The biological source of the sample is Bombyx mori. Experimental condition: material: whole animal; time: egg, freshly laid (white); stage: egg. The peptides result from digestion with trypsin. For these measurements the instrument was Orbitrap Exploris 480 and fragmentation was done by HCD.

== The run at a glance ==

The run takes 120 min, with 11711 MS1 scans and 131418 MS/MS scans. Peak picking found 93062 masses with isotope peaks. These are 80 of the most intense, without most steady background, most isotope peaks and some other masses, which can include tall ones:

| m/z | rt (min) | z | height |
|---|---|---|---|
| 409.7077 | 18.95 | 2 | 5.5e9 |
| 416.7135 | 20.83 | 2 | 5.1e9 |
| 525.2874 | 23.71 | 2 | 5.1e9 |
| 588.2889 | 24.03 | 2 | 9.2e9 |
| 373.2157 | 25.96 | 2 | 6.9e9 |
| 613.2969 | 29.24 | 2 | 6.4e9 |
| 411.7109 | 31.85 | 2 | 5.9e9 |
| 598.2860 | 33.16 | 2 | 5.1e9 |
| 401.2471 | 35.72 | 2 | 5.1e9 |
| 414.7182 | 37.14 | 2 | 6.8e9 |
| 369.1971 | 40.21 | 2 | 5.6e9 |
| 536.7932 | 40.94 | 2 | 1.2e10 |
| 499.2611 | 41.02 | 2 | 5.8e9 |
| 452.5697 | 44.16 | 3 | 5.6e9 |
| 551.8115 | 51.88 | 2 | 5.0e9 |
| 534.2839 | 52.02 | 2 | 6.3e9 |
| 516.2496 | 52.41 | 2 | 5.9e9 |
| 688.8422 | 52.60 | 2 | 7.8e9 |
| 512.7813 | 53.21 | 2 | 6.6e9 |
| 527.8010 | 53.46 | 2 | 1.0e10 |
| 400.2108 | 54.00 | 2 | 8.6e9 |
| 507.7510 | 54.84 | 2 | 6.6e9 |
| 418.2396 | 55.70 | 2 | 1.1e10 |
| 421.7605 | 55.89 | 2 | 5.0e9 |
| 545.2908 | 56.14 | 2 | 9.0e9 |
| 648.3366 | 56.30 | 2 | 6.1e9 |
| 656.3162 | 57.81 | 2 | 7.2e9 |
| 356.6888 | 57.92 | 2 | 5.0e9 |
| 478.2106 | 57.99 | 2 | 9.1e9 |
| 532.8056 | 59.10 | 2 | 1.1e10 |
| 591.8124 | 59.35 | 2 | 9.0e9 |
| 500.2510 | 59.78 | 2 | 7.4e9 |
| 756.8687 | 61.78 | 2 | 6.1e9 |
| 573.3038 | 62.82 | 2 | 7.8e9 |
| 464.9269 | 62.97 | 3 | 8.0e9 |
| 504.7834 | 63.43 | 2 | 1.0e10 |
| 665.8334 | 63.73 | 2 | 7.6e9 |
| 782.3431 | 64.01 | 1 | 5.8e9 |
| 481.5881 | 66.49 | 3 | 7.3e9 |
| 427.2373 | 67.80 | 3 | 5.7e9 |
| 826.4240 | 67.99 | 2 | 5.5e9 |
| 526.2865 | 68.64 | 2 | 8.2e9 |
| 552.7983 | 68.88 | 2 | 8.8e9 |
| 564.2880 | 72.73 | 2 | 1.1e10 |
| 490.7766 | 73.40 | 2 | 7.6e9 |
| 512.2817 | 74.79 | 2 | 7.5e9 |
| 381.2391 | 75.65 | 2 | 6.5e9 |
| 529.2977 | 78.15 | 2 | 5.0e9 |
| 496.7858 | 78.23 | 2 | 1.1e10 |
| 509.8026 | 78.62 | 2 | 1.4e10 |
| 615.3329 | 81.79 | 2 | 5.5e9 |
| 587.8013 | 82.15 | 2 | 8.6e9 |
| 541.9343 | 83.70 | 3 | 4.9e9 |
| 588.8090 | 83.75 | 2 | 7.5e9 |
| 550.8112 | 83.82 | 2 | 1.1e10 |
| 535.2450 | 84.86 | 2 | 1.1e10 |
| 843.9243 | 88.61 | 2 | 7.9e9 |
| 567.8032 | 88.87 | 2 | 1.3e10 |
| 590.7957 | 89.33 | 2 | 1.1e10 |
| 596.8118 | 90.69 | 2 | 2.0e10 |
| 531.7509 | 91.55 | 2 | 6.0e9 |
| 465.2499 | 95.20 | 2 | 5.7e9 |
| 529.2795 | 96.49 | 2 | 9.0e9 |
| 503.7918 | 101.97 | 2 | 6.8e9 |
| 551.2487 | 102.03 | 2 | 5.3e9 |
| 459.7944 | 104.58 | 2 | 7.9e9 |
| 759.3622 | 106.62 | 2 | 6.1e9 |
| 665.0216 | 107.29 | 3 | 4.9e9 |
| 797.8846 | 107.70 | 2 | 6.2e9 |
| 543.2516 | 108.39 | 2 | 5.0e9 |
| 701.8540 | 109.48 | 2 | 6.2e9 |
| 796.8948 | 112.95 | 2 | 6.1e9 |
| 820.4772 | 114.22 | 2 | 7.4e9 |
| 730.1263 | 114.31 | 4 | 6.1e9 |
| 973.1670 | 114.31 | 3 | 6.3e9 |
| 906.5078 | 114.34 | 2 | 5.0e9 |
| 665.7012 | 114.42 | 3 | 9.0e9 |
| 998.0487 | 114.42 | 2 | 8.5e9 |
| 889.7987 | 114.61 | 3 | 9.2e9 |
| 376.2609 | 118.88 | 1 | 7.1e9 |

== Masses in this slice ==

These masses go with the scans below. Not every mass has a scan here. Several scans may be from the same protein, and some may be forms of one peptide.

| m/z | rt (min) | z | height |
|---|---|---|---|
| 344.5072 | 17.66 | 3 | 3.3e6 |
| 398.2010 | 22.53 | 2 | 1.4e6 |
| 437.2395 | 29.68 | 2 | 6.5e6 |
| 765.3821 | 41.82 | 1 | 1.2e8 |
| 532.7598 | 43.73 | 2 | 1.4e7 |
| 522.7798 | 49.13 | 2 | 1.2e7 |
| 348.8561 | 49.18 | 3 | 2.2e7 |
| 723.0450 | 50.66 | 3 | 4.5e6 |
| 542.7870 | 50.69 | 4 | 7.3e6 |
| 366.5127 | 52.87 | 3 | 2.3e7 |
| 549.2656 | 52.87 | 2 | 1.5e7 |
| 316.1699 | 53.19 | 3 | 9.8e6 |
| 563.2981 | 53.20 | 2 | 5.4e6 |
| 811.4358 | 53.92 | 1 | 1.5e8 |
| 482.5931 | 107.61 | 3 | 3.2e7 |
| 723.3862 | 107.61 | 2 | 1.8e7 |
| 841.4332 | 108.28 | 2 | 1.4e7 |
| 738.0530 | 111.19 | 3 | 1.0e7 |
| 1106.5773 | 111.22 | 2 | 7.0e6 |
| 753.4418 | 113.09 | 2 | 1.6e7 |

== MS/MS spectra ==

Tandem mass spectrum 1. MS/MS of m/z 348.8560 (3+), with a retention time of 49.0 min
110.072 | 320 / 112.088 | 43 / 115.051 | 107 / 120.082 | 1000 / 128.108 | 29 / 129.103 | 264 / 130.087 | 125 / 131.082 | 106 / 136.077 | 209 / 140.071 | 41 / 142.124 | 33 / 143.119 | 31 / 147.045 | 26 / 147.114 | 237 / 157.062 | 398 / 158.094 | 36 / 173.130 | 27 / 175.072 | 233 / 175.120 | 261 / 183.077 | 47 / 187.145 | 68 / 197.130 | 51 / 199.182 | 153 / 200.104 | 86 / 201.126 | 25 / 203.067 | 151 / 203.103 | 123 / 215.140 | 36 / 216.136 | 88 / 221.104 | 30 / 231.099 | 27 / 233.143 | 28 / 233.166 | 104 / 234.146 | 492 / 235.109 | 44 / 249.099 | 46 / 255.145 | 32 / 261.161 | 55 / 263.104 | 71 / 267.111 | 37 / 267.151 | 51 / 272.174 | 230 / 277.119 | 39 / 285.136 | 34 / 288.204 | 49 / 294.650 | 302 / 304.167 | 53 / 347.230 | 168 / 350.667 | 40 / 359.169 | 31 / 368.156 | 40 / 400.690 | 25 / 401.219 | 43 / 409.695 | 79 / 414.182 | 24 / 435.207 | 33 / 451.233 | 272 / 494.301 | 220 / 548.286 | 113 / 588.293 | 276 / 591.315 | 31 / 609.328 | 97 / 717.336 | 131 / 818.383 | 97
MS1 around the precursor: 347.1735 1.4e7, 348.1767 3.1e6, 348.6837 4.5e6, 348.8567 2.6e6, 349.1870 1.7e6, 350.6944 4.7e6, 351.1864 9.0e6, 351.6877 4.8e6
Interpretation: LLTEHFER (confidence 99%)
Fragment assignments:
- 120.082: imm. F
- 110.072: imm. H
- 294.650: y4++
- 588.293: y4
- 451.233: y3
- 175.120: y1
- 199.182: a2
- 717.336: y5
- 818.383: y6
- 409.695: y6++
- 304.167: y2
- 112.088: imm. R-NH3
- 368.156: internal-TEH
- 158.094: y1-NH3
- 359.169: y5++
- 400.690: y6-H2O++
- 414.182: internal-EHF

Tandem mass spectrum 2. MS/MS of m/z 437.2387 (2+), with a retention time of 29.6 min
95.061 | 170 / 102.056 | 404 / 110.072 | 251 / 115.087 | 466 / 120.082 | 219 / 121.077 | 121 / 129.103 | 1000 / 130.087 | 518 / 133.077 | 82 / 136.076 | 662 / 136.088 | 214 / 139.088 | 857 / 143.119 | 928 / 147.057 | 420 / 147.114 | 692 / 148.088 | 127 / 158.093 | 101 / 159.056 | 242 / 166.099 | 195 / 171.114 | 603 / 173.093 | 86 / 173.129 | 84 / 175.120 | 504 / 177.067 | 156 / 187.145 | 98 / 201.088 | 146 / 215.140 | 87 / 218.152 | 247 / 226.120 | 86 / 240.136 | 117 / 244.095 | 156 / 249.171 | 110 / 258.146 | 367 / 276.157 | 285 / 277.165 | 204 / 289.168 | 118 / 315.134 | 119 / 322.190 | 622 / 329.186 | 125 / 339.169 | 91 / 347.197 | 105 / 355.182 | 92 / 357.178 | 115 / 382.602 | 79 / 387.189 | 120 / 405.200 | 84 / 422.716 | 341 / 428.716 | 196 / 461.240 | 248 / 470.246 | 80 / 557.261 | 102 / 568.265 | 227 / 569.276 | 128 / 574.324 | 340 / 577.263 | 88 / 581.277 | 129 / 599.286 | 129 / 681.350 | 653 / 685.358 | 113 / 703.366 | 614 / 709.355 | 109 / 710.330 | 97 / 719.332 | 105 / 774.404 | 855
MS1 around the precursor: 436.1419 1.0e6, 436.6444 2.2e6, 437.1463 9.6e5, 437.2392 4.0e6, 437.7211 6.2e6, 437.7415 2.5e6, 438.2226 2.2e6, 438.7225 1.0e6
Interpretation: VAELNEAK (confidence 99%)
Fragment assignments:
- 129.103: y1-H2O
- 143.119: a2
- 774.404: y7
- 147.114: y1
- 703.366: y6
- 171.114: b2
- 130.087: y1-NH3
- 102.056: imm. E
- 574.324: y5
- 461.240: y4
- 218.152: y2
- 329.186: y3-H2O
- 315.134: internal-NEA
- 357.178: internal-ELN
- 685.358: y6-H2O
- 709.355: b7-H2O
- 347.197: y3
- 339.169: internal-ELN-H2O

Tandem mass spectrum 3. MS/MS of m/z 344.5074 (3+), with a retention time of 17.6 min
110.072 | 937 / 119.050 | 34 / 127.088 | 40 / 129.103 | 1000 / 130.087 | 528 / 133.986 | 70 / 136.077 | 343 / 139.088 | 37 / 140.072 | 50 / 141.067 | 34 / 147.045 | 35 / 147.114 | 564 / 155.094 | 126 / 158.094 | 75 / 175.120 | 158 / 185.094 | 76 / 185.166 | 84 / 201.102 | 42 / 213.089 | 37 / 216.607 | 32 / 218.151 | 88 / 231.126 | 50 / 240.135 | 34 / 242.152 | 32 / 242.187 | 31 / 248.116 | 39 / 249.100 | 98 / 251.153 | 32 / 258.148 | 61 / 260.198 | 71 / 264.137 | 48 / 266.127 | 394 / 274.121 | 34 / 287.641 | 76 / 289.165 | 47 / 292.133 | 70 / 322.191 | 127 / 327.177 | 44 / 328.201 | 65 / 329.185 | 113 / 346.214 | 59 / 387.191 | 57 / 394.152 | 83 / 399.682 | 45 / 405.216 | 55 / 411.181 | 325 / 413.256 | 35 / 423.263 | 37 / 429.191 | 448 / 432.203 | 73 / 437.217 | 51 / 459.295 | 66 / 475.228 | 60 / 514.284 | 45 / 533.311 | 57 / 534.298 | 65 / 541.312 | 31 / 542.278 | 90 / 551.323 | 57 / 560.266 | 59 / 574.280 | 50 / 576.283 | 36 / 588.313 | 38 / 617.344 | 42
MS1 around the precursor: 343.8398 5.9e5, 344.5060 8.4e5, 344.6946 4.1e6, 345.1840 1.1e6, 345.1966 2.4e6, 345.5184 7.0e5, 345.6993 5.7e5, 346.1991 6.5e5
Interpretation: YNHSQINR (confidence 70%)
Fragment assignments:
- 110.072: imm. H
- 429.191: b7++
- 136.077: imm. Y
- 175.120: y1
- 329.185: internal-SQI
- 158.094: y1-NH3
- 289.165: y2
- 617.344: y5

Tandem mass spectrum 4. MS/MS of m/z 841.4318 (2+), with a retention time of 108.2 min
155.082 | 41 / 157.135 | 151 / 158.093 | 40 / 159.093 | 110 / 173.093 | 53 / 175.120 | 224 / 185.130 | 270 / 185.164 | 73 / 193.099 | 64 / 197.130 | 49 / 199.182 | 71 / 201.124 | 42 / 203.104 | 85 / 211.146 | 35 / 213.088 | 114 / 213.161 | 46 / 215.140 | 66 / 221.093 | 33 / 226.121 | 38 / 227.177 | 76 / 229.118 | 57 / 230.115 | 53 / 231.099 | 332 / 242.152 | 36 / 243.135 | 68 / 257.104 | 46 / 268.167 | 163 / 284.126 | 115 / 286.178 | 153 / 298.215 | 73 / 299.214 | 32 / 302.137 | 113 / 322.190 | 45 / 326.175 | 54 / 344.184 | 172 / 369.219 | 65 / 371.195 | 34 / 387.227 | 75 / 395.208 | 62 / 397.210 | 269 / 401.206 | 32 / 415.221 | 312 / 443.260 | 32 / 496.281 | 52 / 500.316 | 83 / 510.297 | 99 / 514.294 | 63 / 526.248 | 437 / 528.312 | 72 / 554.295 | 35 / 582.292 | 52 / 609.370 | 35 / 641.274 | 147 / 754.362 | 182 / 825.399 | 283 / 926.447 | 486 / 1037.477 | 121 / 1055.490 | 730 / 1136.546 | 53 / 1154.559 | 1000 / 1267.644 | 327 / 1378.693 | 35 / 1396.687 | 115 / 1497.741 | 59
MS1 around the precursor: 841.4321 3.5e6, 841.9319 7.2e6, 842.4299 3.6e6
Interpretation: LATEIVETAIDMGYR (confidence 99%)
Fragment assignments:
- 1154.559: y10
- 1055.490: y9
- 926.447: y8
- 526.248: y4
- 231.099: internal-TE
- 1267.644: y11
- 415.221: b4
- 825.399: y7
- 185.130: b2
- 397.210: b4-H2O
- 175.120: y1
- 754.362: y6
- 344.184: internal-TEI
- 268.167: b3-H2O
- 286.178: b3
- 157.135: a2
- 641.274: y5
- 1037.477: y9-H2O
- 1396.687: y12
- 284.126: internal-ATE-H2O
- 213.088: internal-TE-H2O
- 302.137: internal-ATE
- 510.297: b5-H2O
- 203.104: internal-TE-CO
- 387.227: a4
- 185.164: internal-IV-CO
- 243.135: internal-EI
- 215.140: internal-EI-CO
- 193.099: internal-GY-CO
- 395.208: y3
- 1497.741: y13
- 229.118: internal-VE
- 326.175: internal-TEI-H2O
- 173.093: internal-AT
- 1136.546: y10-H2O
- 213.161: internal-IV
- 201.124: internal-VE-CO
- 155.082: internal-AT-H2O
- 158.093: y1-NH3
- 609.370: b6-H2O
- 221.093: internal-GY
- 401.206: internal-VETA

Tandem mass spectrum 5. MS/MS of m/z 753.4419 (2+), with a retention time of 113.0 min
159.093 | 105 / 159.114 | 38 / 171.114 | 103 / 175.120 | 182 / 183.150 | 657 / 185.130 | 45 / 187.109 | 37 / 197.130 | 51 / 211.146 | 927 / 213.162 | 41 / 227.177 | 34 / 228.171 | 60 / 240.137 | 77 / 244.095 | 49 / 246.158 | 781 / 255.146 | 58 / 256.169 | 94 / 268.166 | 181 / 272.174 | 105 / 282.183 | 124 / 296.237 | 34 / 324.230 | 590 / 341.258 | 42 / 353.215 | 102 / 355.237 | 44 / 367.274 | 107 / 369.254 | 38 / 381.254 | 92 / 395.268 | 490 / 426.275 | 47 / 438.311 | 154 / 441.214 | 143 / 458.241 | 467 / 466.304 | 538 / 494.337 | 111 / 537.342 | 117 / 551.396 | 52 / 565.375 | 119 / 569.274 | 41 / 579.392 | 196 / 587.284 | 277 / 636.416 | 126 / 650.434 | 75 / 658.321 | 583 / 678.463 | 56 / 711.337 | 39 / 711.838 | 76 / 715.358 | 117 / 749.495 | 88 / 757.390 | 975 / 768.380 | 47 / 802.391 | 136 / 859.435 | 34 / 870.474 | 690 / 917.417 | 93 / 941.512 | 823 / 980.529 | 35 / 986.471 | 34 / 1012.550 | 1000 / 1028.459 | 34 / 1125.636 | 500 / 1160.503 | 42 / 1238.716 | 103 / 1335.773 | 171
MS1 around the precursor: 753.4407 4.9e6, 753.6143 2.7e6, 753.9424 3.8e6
Interpretation: AVPLLAAIVAEPDAR (confidence 99%)
Fragment assignments:
- 1012.550: y10
- 757.390: y7
- 211.146: internal-PL
- 941.512: y9
- 246.158: y2
- 870.474: y8
- 183.150: internal-PL-CO
- 324.230: internal-PLL
- 658.321: y6
- 466.304: internal-PLLAA
- 1125.636: y11
- 395.268: internal-PLLA
- 458.241: y4
- 587.284: y5
- 579.392: internal-PLLAAI
- 175.120: y1
- 268.166: b3
- 1335.773: y13
- 441.214: y4-NH3
- 636.416: b7
- 565.375: b6
- 494.337: b5
- 171.114: b2
- 1238.716: y12
- 256.169: internal-LAA
- 381.254: b4
- 749.495: b8
- 197.130: internal-VP
- 185.130: internal-LA
- 355.237: internal-AAIV
- 569.274: y5-H2O
- 213.162: internal-IV
- 369.254: internal-LLAA
- 227.177: internal-LL

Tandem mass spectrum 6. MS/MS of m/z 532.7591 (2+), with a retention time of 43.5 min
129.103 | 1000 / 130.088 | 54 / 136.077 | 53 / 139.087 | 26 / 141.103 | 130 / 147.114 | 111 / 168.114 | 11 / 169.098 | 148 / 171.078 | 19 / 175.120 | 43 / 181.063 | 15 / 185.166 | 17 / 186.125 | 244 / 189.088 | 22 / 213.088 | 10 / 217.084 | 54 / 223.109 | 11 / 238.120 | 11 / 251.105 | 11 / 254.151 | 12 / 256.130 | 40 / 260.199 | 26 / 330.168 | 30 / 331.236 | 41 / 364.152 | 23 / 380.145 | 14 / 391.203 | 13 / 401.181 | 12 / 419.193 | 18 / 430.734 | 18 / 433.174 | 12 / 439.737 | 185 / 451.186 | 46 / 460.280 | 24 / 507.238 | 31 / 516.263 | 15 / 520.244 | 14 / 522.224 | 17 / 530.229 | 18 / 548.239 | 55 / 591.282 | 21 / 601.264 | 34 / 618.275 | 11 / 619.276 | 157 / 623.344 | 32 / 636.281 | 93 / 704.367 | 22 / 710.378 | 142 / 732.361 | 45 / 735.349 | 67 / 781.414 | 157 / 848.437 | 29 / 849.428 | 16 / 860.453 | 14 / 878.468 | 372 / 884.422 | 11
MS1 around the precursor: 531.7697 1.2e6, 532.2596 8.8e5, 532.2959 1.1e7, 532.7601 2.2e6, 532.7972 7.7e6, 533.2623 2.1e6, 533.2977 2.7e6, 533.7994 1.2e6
Interpretation: TDLVETAC[+57.0215]R (confidence 90%)
Fragment assignments:
- 636.281: y5
- 735.349: y6
- 217.084: b2
- 175.120: y1
- 507.238: y4
- 330.168: b3
- 848.437: y7
- 189.088: a2
- 618.275: y5-H2O

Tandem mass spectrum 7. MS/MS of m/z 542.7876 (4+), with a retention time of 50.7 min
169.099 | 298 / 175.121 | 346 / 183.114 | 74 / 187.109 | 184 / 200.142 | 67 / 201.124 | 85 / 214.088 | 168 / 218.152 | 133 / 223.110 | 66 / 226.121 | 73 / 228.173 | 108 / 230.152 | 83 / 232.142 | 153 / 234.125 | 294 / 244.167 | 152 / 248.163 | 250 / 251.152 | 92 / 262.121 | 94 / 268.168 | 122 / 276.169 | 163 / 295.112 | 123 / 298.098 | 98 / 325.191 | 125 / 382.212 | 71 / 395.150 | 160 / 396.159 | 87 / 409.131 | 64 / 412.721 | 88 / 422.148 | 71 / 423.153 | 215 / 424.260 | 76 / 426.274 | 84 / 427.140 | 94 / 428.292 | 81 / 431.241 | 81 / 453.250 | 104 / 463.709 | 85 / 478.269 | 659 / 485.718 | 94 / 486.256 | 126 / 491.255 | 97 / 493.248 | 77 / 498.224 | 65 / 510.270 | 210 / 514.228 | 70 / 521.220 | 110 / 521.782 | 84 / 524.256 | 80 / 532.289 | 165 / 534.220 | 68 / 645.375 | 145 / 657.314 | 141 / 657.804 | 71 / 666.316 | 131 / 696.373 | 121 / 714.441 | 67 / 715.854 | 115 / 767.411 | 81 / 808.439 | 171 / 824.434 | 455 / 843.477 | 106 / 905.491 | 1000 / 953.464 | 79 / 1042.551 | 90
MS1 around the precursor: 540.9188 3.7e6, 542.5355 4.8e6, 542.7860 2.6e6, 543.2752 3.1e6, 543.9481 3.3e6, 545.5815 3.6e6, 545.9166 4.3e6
Interpretation: VKPAVNQVEC[+57.0215]HPYLTQQR with an M+1 precursor (confidence 98%)
Fragment assignments:
- 905.491: y7
- 175.121: y1
- 510.270: internal-PAVNQ
- 808.439: y6
- 532.289: y4
- 645.375: y5
- 657.314: y10-H2O++
- 666.316: y10++
- 268.168: internal-PAV
- 715.854: y11++
- 228.173: b2
- 453.250: y7++
- 427.140: internal-EC[+57.0215]H
- 1042.551: y8
- 521.782: y8++
- 431.241: y3
- 382.212: internal-PAVN
- 657.804: y10-NH3++
- 409.131: internal-EC[+57.0215]H-H2O

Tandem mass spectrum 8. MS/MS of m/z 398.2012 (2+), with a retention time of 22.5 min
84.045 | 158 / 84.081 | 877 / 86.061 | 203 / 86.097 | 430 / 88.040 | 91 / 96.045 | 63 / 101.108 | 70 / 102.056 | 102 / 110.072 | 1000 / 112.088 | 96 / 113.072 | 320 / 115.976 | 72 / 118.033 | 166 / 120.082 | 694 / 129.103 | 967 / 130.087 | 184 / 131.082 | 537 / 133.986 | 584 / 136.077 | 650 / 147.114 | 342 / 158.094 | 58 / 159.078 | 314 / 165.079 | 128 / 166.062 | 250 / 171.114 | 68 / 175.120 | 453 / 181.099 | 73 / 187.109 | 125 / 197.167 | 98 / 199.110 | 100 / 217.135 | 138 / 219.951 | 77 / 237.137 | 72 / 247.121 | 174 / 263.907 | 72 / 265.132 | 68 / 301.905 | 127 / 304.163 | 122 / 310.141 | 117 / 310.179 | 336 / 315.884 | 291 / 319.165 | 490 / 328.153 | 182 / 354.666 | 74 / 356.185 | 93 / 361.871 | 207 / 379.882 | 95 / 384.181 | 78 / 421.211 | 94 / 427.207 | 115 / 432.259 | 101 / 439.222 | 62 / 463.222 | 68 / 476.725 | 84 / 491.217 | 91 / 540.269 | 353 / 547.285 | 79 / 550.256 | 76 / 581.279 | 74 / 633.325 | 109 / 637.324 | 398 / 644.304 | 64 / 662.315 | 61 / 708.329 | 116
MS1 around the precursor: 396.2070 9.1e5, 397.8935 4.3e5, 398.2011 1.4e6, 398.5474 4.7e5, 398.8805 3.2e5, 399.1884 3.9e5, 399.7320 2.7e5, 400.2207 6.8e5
Interpretation: GTPTEYK (confidence 90%)
Fragment assignments:
- 129.103: y1-H2O
- 84.081: imm. K-NH3
- 136.077: imm. Y
- 131.082: a2
- 319.165: y5++
- 637.324: y5
- 540.269: y4
- 147.114: y1
- 310.179: y2
- 159.078: b2
- 130.087: y1-NH3
- 328.153: internal-PTE
- 84.045: imm. E-H2O
- 310.141: internal-PTE-H2O
- 102.056: imm. E
- 421.211: y3-H2O
- 491.217: internal-PTEY
- 101.108: imm. K
- 439.222: y3

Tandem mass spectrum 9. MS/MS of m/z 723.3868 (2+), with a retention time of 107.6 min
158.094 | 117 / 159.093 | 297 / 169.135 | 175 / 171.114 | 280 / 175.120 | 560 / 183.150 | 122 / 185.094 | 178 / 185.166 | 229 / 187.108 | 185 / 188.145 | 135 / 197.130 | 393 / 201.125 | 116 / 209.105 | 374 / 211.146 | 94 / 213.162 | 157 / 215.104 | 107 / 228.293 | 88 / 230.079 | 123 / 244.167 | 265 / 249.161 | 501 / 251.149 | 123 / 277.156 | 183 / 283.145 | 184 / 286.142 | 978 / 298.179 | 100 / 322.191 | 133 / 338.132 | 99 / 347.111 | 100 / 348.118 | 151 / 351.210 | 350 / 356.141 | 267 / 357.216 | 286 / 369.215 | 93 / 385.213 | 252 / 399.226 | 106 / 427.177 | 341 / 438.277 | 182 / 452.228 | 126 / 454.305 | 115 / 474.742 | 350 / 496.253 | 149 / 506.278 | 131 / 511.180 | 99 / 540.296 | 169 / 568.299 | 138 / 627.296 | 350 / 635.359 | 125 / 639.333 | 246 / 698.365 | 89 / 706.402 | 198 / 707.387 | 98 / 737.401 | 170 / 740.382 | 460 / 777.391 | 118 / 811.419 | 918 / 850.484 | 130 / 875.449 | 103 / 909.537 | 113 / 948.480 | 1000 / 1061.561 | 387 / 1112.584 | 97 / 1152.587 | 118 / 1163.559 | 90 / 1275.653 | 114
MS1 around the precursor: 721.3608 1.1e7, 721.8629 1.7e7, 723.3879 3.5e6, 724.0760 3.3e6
Interpretation: VADVLHALMSAYR (confidence 99%)
Fragment assignments:
- 948.480: y8
- 286.142: b3
- 811.419: y7
- 175.120: y1
- 740.382: y6
- 1061.561: y9
- 209.105: internal-HA
- 474.742: y8++
- 627.296: y5
- 357.216: a4
- 171.114: b2
- 385.213: b4
- 185.166: internal-VL-CO
- 187.108: internal-DV-CO
- 213.162: internal-VL
- 496.253: y4
- 322.191: internal-LHA
- 635.359: b6
- 158.094: y1-NH3
- 1275.653: y11
- 215.104: internal-DV
- 399.226: internal-ADVL

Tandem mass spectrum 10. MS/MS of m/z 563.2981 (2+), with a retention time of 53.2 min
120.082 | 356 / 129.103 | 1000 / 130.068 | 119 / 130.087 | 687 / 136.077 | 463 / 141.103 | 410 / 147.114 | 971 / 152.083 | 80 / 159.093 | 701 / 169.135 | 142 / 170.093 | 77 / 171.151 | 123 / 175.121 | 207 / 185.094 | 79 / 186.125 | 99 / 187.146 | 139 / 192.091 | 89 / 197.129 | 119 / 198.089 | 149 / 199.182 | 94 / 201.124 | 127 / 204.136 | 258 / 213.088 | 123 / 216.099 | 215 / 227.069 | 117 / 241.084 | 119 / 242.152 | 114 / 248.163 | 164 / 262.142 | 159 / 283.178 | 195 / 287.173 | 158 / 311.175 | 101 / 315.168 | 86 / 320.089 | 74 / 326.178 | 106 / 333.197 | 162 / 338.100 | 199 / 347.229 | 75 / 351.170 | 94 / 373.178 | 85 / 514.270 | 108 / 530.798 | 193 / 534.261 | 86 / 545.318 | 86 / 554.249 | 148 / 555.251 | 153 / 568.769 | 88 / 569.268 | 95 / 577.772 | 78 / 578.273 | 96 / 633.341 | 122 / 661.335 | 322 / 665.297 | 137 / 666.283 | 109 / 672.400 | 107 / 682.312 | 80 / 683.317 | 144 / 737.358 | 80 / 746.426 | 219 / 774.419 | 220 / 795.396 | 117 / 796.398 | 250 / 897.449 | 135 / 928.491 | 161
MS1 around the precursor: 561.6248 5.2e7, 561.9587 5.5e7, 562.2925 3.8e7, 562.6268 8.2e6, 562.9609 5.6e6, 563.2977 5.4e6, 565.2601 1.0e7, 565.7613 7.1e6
Interpretation: RDELFIM[+15.9949]GK with an M+1 precursor (confidence 99%)
Fragment assignments:
- 129.103: y1-H2O
- 147.114: y1
- 130.087: y1-NH3
- 120.082: imm. F
- 661.335: b5
- 204.136: y2
- 774.419: b6
- 746.426: a6
- 530.798: precursor-CH4SO++
- 287.173: y3-CH4SO
- 633.341: a5
- 514.270: b4
- 186.125: y2-H2O
- 351.170: y3

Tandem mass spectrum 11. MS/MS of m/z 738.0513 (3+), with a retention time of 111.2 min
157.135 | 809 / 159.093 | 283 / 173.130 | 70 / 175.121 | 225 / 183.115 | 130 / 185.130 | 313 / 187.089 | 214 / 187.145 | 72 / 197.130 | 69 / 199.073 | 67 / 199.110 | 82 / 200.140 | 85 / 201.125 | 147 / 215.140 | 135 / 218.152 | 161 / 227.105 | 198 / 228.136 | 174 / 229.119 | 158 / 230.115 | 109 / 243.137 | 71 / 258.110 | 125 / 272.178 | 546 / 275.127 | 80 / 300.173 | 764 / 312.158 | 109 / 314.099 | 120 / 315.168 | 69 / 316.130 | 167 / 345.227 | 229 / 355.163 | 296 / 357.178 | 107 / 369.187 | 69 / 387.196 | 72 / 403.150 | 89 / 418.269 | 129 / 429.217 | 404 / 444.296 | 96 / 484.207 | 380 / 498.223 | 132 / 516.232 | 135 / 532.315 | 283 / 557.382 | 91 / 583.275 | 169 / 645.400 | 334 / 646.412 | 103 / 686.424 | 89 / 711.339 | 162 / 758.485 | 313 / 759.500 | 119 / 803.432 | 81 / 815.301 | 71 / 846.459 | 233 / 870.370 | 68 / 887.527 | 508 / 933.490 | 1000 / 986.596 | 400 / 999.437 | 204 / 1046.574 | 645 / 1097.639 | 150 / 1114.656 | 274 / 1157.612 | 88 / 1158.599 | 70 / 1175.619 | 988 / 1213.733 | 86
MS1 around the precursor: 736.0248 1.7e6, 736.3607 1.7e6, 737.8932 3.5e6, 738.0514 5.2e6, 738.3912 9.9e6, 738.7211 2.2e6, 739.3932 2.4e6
Interpretation: AIDSEPEQEVQVELLNSLAK (confidence 99%)
Fragment assignments:
- 157.135: a2
- 887.527: y8
- 986.596: y9
- 484.207: internal-EPEQ
- 645.400: y6
- 758.485: y7
- 185.130: b2
- 355.163: internal-PEQ
- 532.315: y5
- 1114.656: y10
- 999.437: b9
- 583.275: internal-PEQEV
- 711.339: internal-PEQEVQ
- 218.152: y2
- 1097.639: y10-NH3
- 201.125: y2-NH3
- 516.232: b5
- 498.223: b5-H2O
- 418.269: y4
- 357.178: internal-QEV
- 1213.733: y11
- 200.140: y2-H2O
- 315.168: internal-LNS

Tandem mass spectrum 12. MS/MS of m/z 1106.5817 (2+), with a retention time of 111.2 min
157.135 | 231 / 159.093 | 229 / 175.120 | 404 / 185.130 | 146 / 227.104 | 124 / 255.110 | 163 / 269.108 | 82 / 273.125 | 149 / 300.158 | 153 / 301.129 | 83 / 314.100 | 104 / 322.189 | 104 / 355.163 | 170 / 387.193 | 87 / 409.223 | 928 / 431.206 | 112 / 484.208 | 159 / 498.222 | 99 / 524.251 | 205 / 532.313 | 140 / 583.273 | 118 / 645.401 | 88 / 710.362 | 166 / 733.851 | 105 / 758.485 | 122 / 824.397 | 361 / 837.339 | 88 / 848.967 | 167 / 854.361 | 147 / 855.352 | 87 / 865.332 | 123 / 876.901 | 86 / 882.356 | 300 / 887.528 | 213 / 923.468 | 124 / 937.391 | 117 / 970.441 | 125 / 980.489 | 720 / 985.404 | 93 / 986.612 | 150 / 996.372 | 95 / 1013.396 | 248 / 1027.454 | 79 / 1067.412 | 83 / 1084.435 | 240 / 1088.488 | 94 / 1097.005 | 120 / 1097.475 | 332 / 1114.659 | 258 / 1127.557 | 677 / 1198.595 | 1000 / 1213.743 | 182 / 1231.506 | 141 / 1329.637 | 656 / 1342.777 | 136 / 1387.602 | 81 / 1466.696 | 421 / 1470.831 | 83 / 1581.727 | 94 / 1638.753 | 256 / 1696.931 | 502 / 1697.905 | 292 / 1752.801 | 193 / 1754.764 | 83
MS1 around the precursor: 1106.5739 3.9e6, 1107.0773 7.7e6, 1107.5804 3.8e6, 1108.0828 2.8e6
The same neutral mass as scan 11, at another charge and at about the same time. Recurring here: scan 11's b2, y5, y6, y7, y8 and y10.
Interpretation: AIDSEPEQEVQVELLNSLAK (confidence 99%)
Fragment assignments:
- 1696.931: y15
- 1114.659: y10
- 157.135: a2
- 887.528: y8
- 848.967: y15++
- 300.158: b3
- 185.130: b2
- 532.313: y5
- 1342.777: y12
- 758.485: y7
- 498.222: b5-H2O
- 645.401: y6
- 387.193: b4
- 1470.831: y13

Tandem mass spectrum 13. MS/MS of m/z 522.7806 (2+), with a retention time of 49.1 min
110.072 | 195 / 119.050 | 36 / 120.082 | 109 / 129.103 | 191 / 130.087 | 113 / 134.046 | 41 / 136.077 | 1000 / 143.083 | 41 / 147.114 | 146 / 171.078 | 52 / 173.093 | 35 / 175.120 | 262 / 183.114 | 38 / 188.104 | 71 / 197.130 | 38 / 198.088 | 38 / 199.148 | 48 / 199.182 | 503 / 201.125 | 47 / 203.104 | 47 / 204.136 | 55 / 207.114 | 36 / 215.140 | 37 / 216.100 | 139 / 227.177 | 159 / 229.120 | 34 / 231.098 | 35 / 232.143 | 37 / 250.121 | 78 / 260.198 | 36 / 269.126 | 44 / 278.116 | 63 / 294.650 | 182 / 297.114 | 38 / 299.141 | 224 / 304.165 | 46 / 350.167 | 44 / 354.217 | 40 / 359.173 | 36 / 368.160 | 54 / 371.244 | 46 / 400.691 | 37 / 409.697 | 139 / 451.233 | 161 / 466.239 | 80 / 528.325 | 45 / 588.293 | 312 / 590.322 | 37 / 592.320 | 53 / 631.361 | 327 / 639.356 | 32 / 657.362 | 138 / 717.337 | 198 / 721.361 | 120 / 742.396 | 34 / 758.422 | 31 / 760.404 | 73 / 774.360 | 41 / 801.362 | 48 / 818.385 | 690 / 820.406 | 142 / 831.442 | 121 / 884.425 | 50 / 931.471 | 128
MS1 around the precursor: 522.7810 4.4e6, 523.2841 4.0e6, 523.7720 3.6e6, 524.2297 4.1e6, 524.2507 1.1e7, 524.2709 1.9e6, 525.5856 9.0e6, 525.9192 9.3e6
The same neutral mass as scan 1, in a different charge state and at about the same time. The peaks in common include that scan's y2, y3, y4, y4++, y5, y5++, y6 and y6++.
Interpretation: LLTEHFER (confidence 99%)
Fragment assignments:
- 818.385: y6
- 199.182: a2
- 588.293: y4
- 175.120: y1
- 717.337: y5
- 110.072: imm. H
- 294.650: y4++
- 451.233: y3
- 227.177: b2
- 409.697: y6++
- 931.471: y7
- 120.082: imm. F
- 466.239: y7++
- 368.160: internal-TEH
- 801.362: y6-NH3
- 203.104: internal-TE-CO
- 304.165: y2
- 350.167: y5-H2O++
- 197.130: internal-LT-H2O
- 400.691: y6-H2O++
- 215.140: internal-LT
- 359.173: y5++
- 231.098: internal-TE
Probably mixed in: NTAEPYPVR, charge 2, m/z 523.77; its peaks: b2 216.100, y3 371.244, y5 631.361, y6 760.404, y7 831.442

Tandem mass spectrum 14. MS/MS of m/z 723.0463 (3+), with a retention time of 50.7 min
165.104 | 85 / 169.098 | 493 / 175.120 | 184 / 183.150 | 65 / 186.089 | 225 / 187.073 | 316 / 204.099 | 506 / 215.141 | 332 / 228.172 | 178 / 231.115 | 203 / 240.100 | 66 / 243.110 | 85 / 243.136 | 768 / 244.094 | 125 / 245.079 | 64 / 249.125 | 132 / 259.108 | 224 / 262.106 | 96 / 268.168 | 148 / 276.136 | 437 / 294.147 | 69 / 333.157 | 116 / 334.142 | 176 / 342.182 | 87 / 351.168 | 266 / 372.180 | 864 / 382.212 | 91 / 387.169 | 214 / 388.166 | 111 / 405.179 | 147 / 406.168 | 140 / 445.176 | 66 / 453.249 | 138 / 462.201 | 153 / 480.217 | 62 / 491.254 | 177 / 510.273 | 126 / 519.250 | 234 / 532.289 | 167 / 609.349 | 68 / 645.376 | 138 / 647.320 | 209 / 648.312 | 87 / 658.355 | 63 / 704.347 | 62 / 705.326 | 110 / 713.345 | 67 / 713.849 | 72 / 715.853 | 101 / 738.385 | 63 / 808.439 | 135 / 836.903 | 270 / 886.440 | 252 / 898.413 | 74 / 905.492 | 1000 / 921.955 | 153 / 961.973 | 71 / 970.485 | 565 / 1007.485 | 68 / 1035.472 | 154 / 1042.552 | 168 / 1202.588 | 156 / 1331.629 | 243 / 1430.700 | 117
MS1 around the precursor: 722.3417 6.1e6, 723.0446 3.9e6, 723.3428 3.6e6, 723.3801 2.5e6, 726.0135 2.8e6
Interpretation: VKPAVNQVEC[+57.0215]HPYLTQQR (confidence 99%)
Fragment assignments:
- 905.492: y7
- 970.485: y16++
- 836.903: y13++
- 886.440: y14++
- 1331.629: y10
- 175.120: y1
- 228.172: b2
- 1042.552: y8
- 532.289: y4
- 1202.588: y9
- 921.955: y15++
- 268.168: internal-PAV
- 453.249: y7++
- 645.376: y5
- 808.439: y6
- 510.273: internal-PAVNQ
- 1430.700: y11
- 715.853: y11++
- 382.212: internal-PAVN
- 342.182: internal-VNQ
- 961.973: y16-NH3++

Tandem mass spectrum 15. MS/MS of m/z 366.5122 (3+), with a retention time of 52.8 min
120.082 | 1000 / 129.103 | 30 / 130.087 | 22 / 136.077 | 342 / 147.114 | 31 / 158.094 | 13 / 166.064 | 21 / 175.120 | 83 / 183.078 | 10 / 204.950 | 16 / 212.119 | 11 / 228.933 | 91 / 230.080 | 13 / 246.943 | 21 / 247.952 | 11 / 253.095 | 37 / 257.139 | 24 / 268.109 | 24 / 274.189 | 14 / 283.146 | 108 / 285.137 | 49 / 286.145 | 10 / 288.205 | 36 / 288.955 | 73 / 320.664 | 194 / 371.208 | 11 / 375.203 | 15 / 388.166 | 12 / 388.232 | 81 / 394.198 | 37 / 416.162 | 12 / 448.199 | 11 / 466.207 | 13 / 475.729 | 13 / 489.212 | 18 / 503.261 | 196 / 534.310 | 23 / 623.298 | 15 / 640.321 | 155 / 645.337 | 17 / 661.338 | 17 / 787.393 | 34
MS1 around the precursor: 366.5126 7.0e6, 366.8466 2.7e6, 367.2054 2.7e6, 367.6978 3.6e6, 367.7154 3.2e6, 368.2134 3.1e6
Interpretation: FYFHDNVR (confidence 99%)
Fragment assignments:
- 120.082: imm. F
- 136.077: imm. Y
- 503.261: y4
- 320.664: y5++
- 640.321: y5
- 283.146: a2
- 175.120: y1
- 388.232: y3
- 285.137: internal-FH
- 394.198: y6++
- 253.095: internal-HD
- 787.393: y6
- 623.298: y5-NH3
- 274.189: y2
- 230.080: internal-DN
- 475.729: y7++
- 466.207: internal-HDNV
- 158.094: y1-NH3
- 448.199: internal-YFH
- 371.208: y3-NH3

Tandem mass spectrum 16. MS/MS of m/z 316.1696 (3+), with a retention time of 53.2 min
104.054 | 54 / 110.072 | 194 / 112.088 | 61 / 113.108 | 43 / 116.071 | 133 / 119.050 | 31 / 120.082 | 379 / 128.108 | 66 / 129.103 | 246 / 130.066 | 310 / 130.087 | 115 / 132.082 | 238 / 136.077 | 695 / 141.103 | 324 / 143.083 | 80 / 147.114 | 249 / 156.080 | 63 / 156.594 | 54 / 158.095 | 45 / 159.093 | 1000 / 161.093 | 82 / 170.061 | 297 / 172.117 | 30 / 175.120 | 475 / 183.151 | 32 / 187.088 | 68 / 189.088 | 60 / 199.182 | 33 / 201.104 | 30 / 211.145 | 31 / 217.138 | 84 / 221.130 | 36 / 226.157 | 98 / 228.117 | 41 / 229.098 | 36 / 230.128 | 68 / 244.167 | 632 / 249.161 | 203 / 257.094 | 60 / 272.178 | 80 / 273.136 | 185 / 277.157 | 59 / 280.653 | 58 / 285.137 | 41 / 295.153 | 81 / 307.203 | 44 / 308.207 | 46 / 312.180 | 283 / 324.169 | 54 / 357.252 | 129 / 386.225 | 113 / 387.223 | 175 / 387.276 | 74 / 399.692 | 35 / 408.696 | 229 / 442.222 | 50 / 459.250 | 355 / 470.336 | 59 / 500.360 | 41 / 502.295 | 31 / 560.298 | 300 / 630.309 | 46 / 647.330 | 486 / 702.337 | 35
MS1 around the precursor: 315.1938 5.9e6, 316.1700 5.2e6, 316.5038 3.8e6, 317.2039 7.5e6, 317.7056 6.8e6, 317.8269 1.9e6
Interpretation: LWSTFHR (confidence 99%)
Fragment assignments:
- 159.093: imm. W
- 647.330: y5
- 175.120: y1
- 120.082: imm. F
- 459.250: y3
- 560.298: y4
- 312.180: y2
- 408.696: y6-NH3++
- 110.072: imm. H
- 161.093: internal-ST-CO
- 295.153: y2-NH3
- 272.178: a2
- 230.128: y3++
- 112.088: imm. R-NH3
- 189.088: internal-ST
- 280.653: y4++
- 324.169: y5++
- 156.594: y2++
- 442.222: y3-NH3
- 630.309: y5-NH3
- 158.095: y1-NH3
- 285.137: internal-FH

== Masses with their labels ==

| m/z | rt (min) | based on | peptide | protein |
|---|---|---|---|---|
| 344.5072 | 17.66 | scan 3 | YNHSQINR (uncertain) | TOG domain-containing protein (A0A8R2M1S6), if the peptide is right |
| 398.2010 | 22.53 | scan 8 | GTPTEYK | NADP-dependent oxidoreductase domain-containing protein (A0A8R2R3Z6) |
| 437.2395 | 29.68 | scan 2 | VAELNEAK | NADP-dependent oxidoreductase domain-containing protein (A0A8R2R3Z6) |
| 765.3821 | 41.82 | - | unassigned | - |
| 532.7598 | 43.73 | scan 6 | TDLVETAC[+57.0215]R | NADP-dependent oxidoreductase domain-containing protein (A0A8R2R3Z6) |
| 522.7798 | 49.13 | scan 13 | LLTEHFER | TOG domain-containing protein (A0A8R2M1S6) |
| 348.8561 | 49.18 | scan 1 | LLTEHFER | TOG domain-containing protein (A0A8R2M1S6) |
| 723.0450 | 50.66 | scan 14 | VKPAVNQVEC[+57.0215]HPYLTQQR | NADP-dependent oxidoreductase domain-containing protein (A0A8R2R3Z6) |
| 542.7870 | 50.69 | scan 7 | VKPAVNQVEC[+57.0215]HPYLTQQR with an M+1 precursor | NADP-dependent oxidoreductase domain-containing protein (A0A8R2R3Z6) |
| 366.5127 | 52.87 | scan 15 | FYFHDNVR | TOG domain-containing protein (A0A8R2M1S6) |
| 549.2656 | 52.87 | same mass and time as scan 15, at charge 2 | FYFHDNVR | TOG domain-containing protein (A0A8R2M1S6) |
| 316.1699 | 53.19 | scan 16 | LWSTFHR | NADP-dependent oxidoreductase domain-containing protein (A0A8R2R3Z6) |
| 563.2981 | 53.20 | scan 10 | RDELFIM[+15.9949]GK with an M+1 precursor | NADP-dependent oxidoreductase domain-containing protein (A0A8R2R3Z6) |
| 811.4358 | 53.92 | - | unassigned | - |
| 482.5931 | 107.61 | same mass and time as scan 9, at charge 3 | VADVLHALMSAYR | TOG domain-containing protein (A0A8R2M1S6) |
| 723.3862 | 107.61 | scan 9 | VADVLHALMSAYR | TOG domain-containing protein (A0A8R2M1S6) |
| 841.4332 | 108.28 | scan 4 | LATEIVETAIDMGYR | NADP-dependent oxidoreductase domain-containing protein (A0A8R2R3Z6) |
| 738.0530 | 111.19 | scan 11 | AIDSEPEQEVQVELLNSLAK | TOG domain-containing protein (A0A8R2M1S6) |
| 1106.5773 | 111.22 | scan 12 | AIDSEPEQEVQVELLNSLAK | TOG domain-containing protein (A0A8R2M1S6) |
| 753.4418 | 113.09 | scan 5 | AVPLLAAIVAEPDAR | TOG domain-containing protein (A0A8R2M1S6) |

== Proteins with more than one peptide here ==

- Scans 1, 5, 9, 11, 12, 13 and 15: 5 peptides of TOG domain-containing protein (A0A8R2M1S6). These scans cover residues 712-719, 755-774, 800-807, 842-854 and 947-961 of its 1094 residues. Scan 3 may belong here too.
- Scans 2, 4, 6, 7, 8, 10, 14 and 16: 7 peptides of NADP-dependent oxidoreductase domain-containing protein (A0A8R2R3Z6). These scans cover residues 1181-1188, 1221-1235, 1264-1288, 1369-1386 and 1408-1414 of its 1509 residues.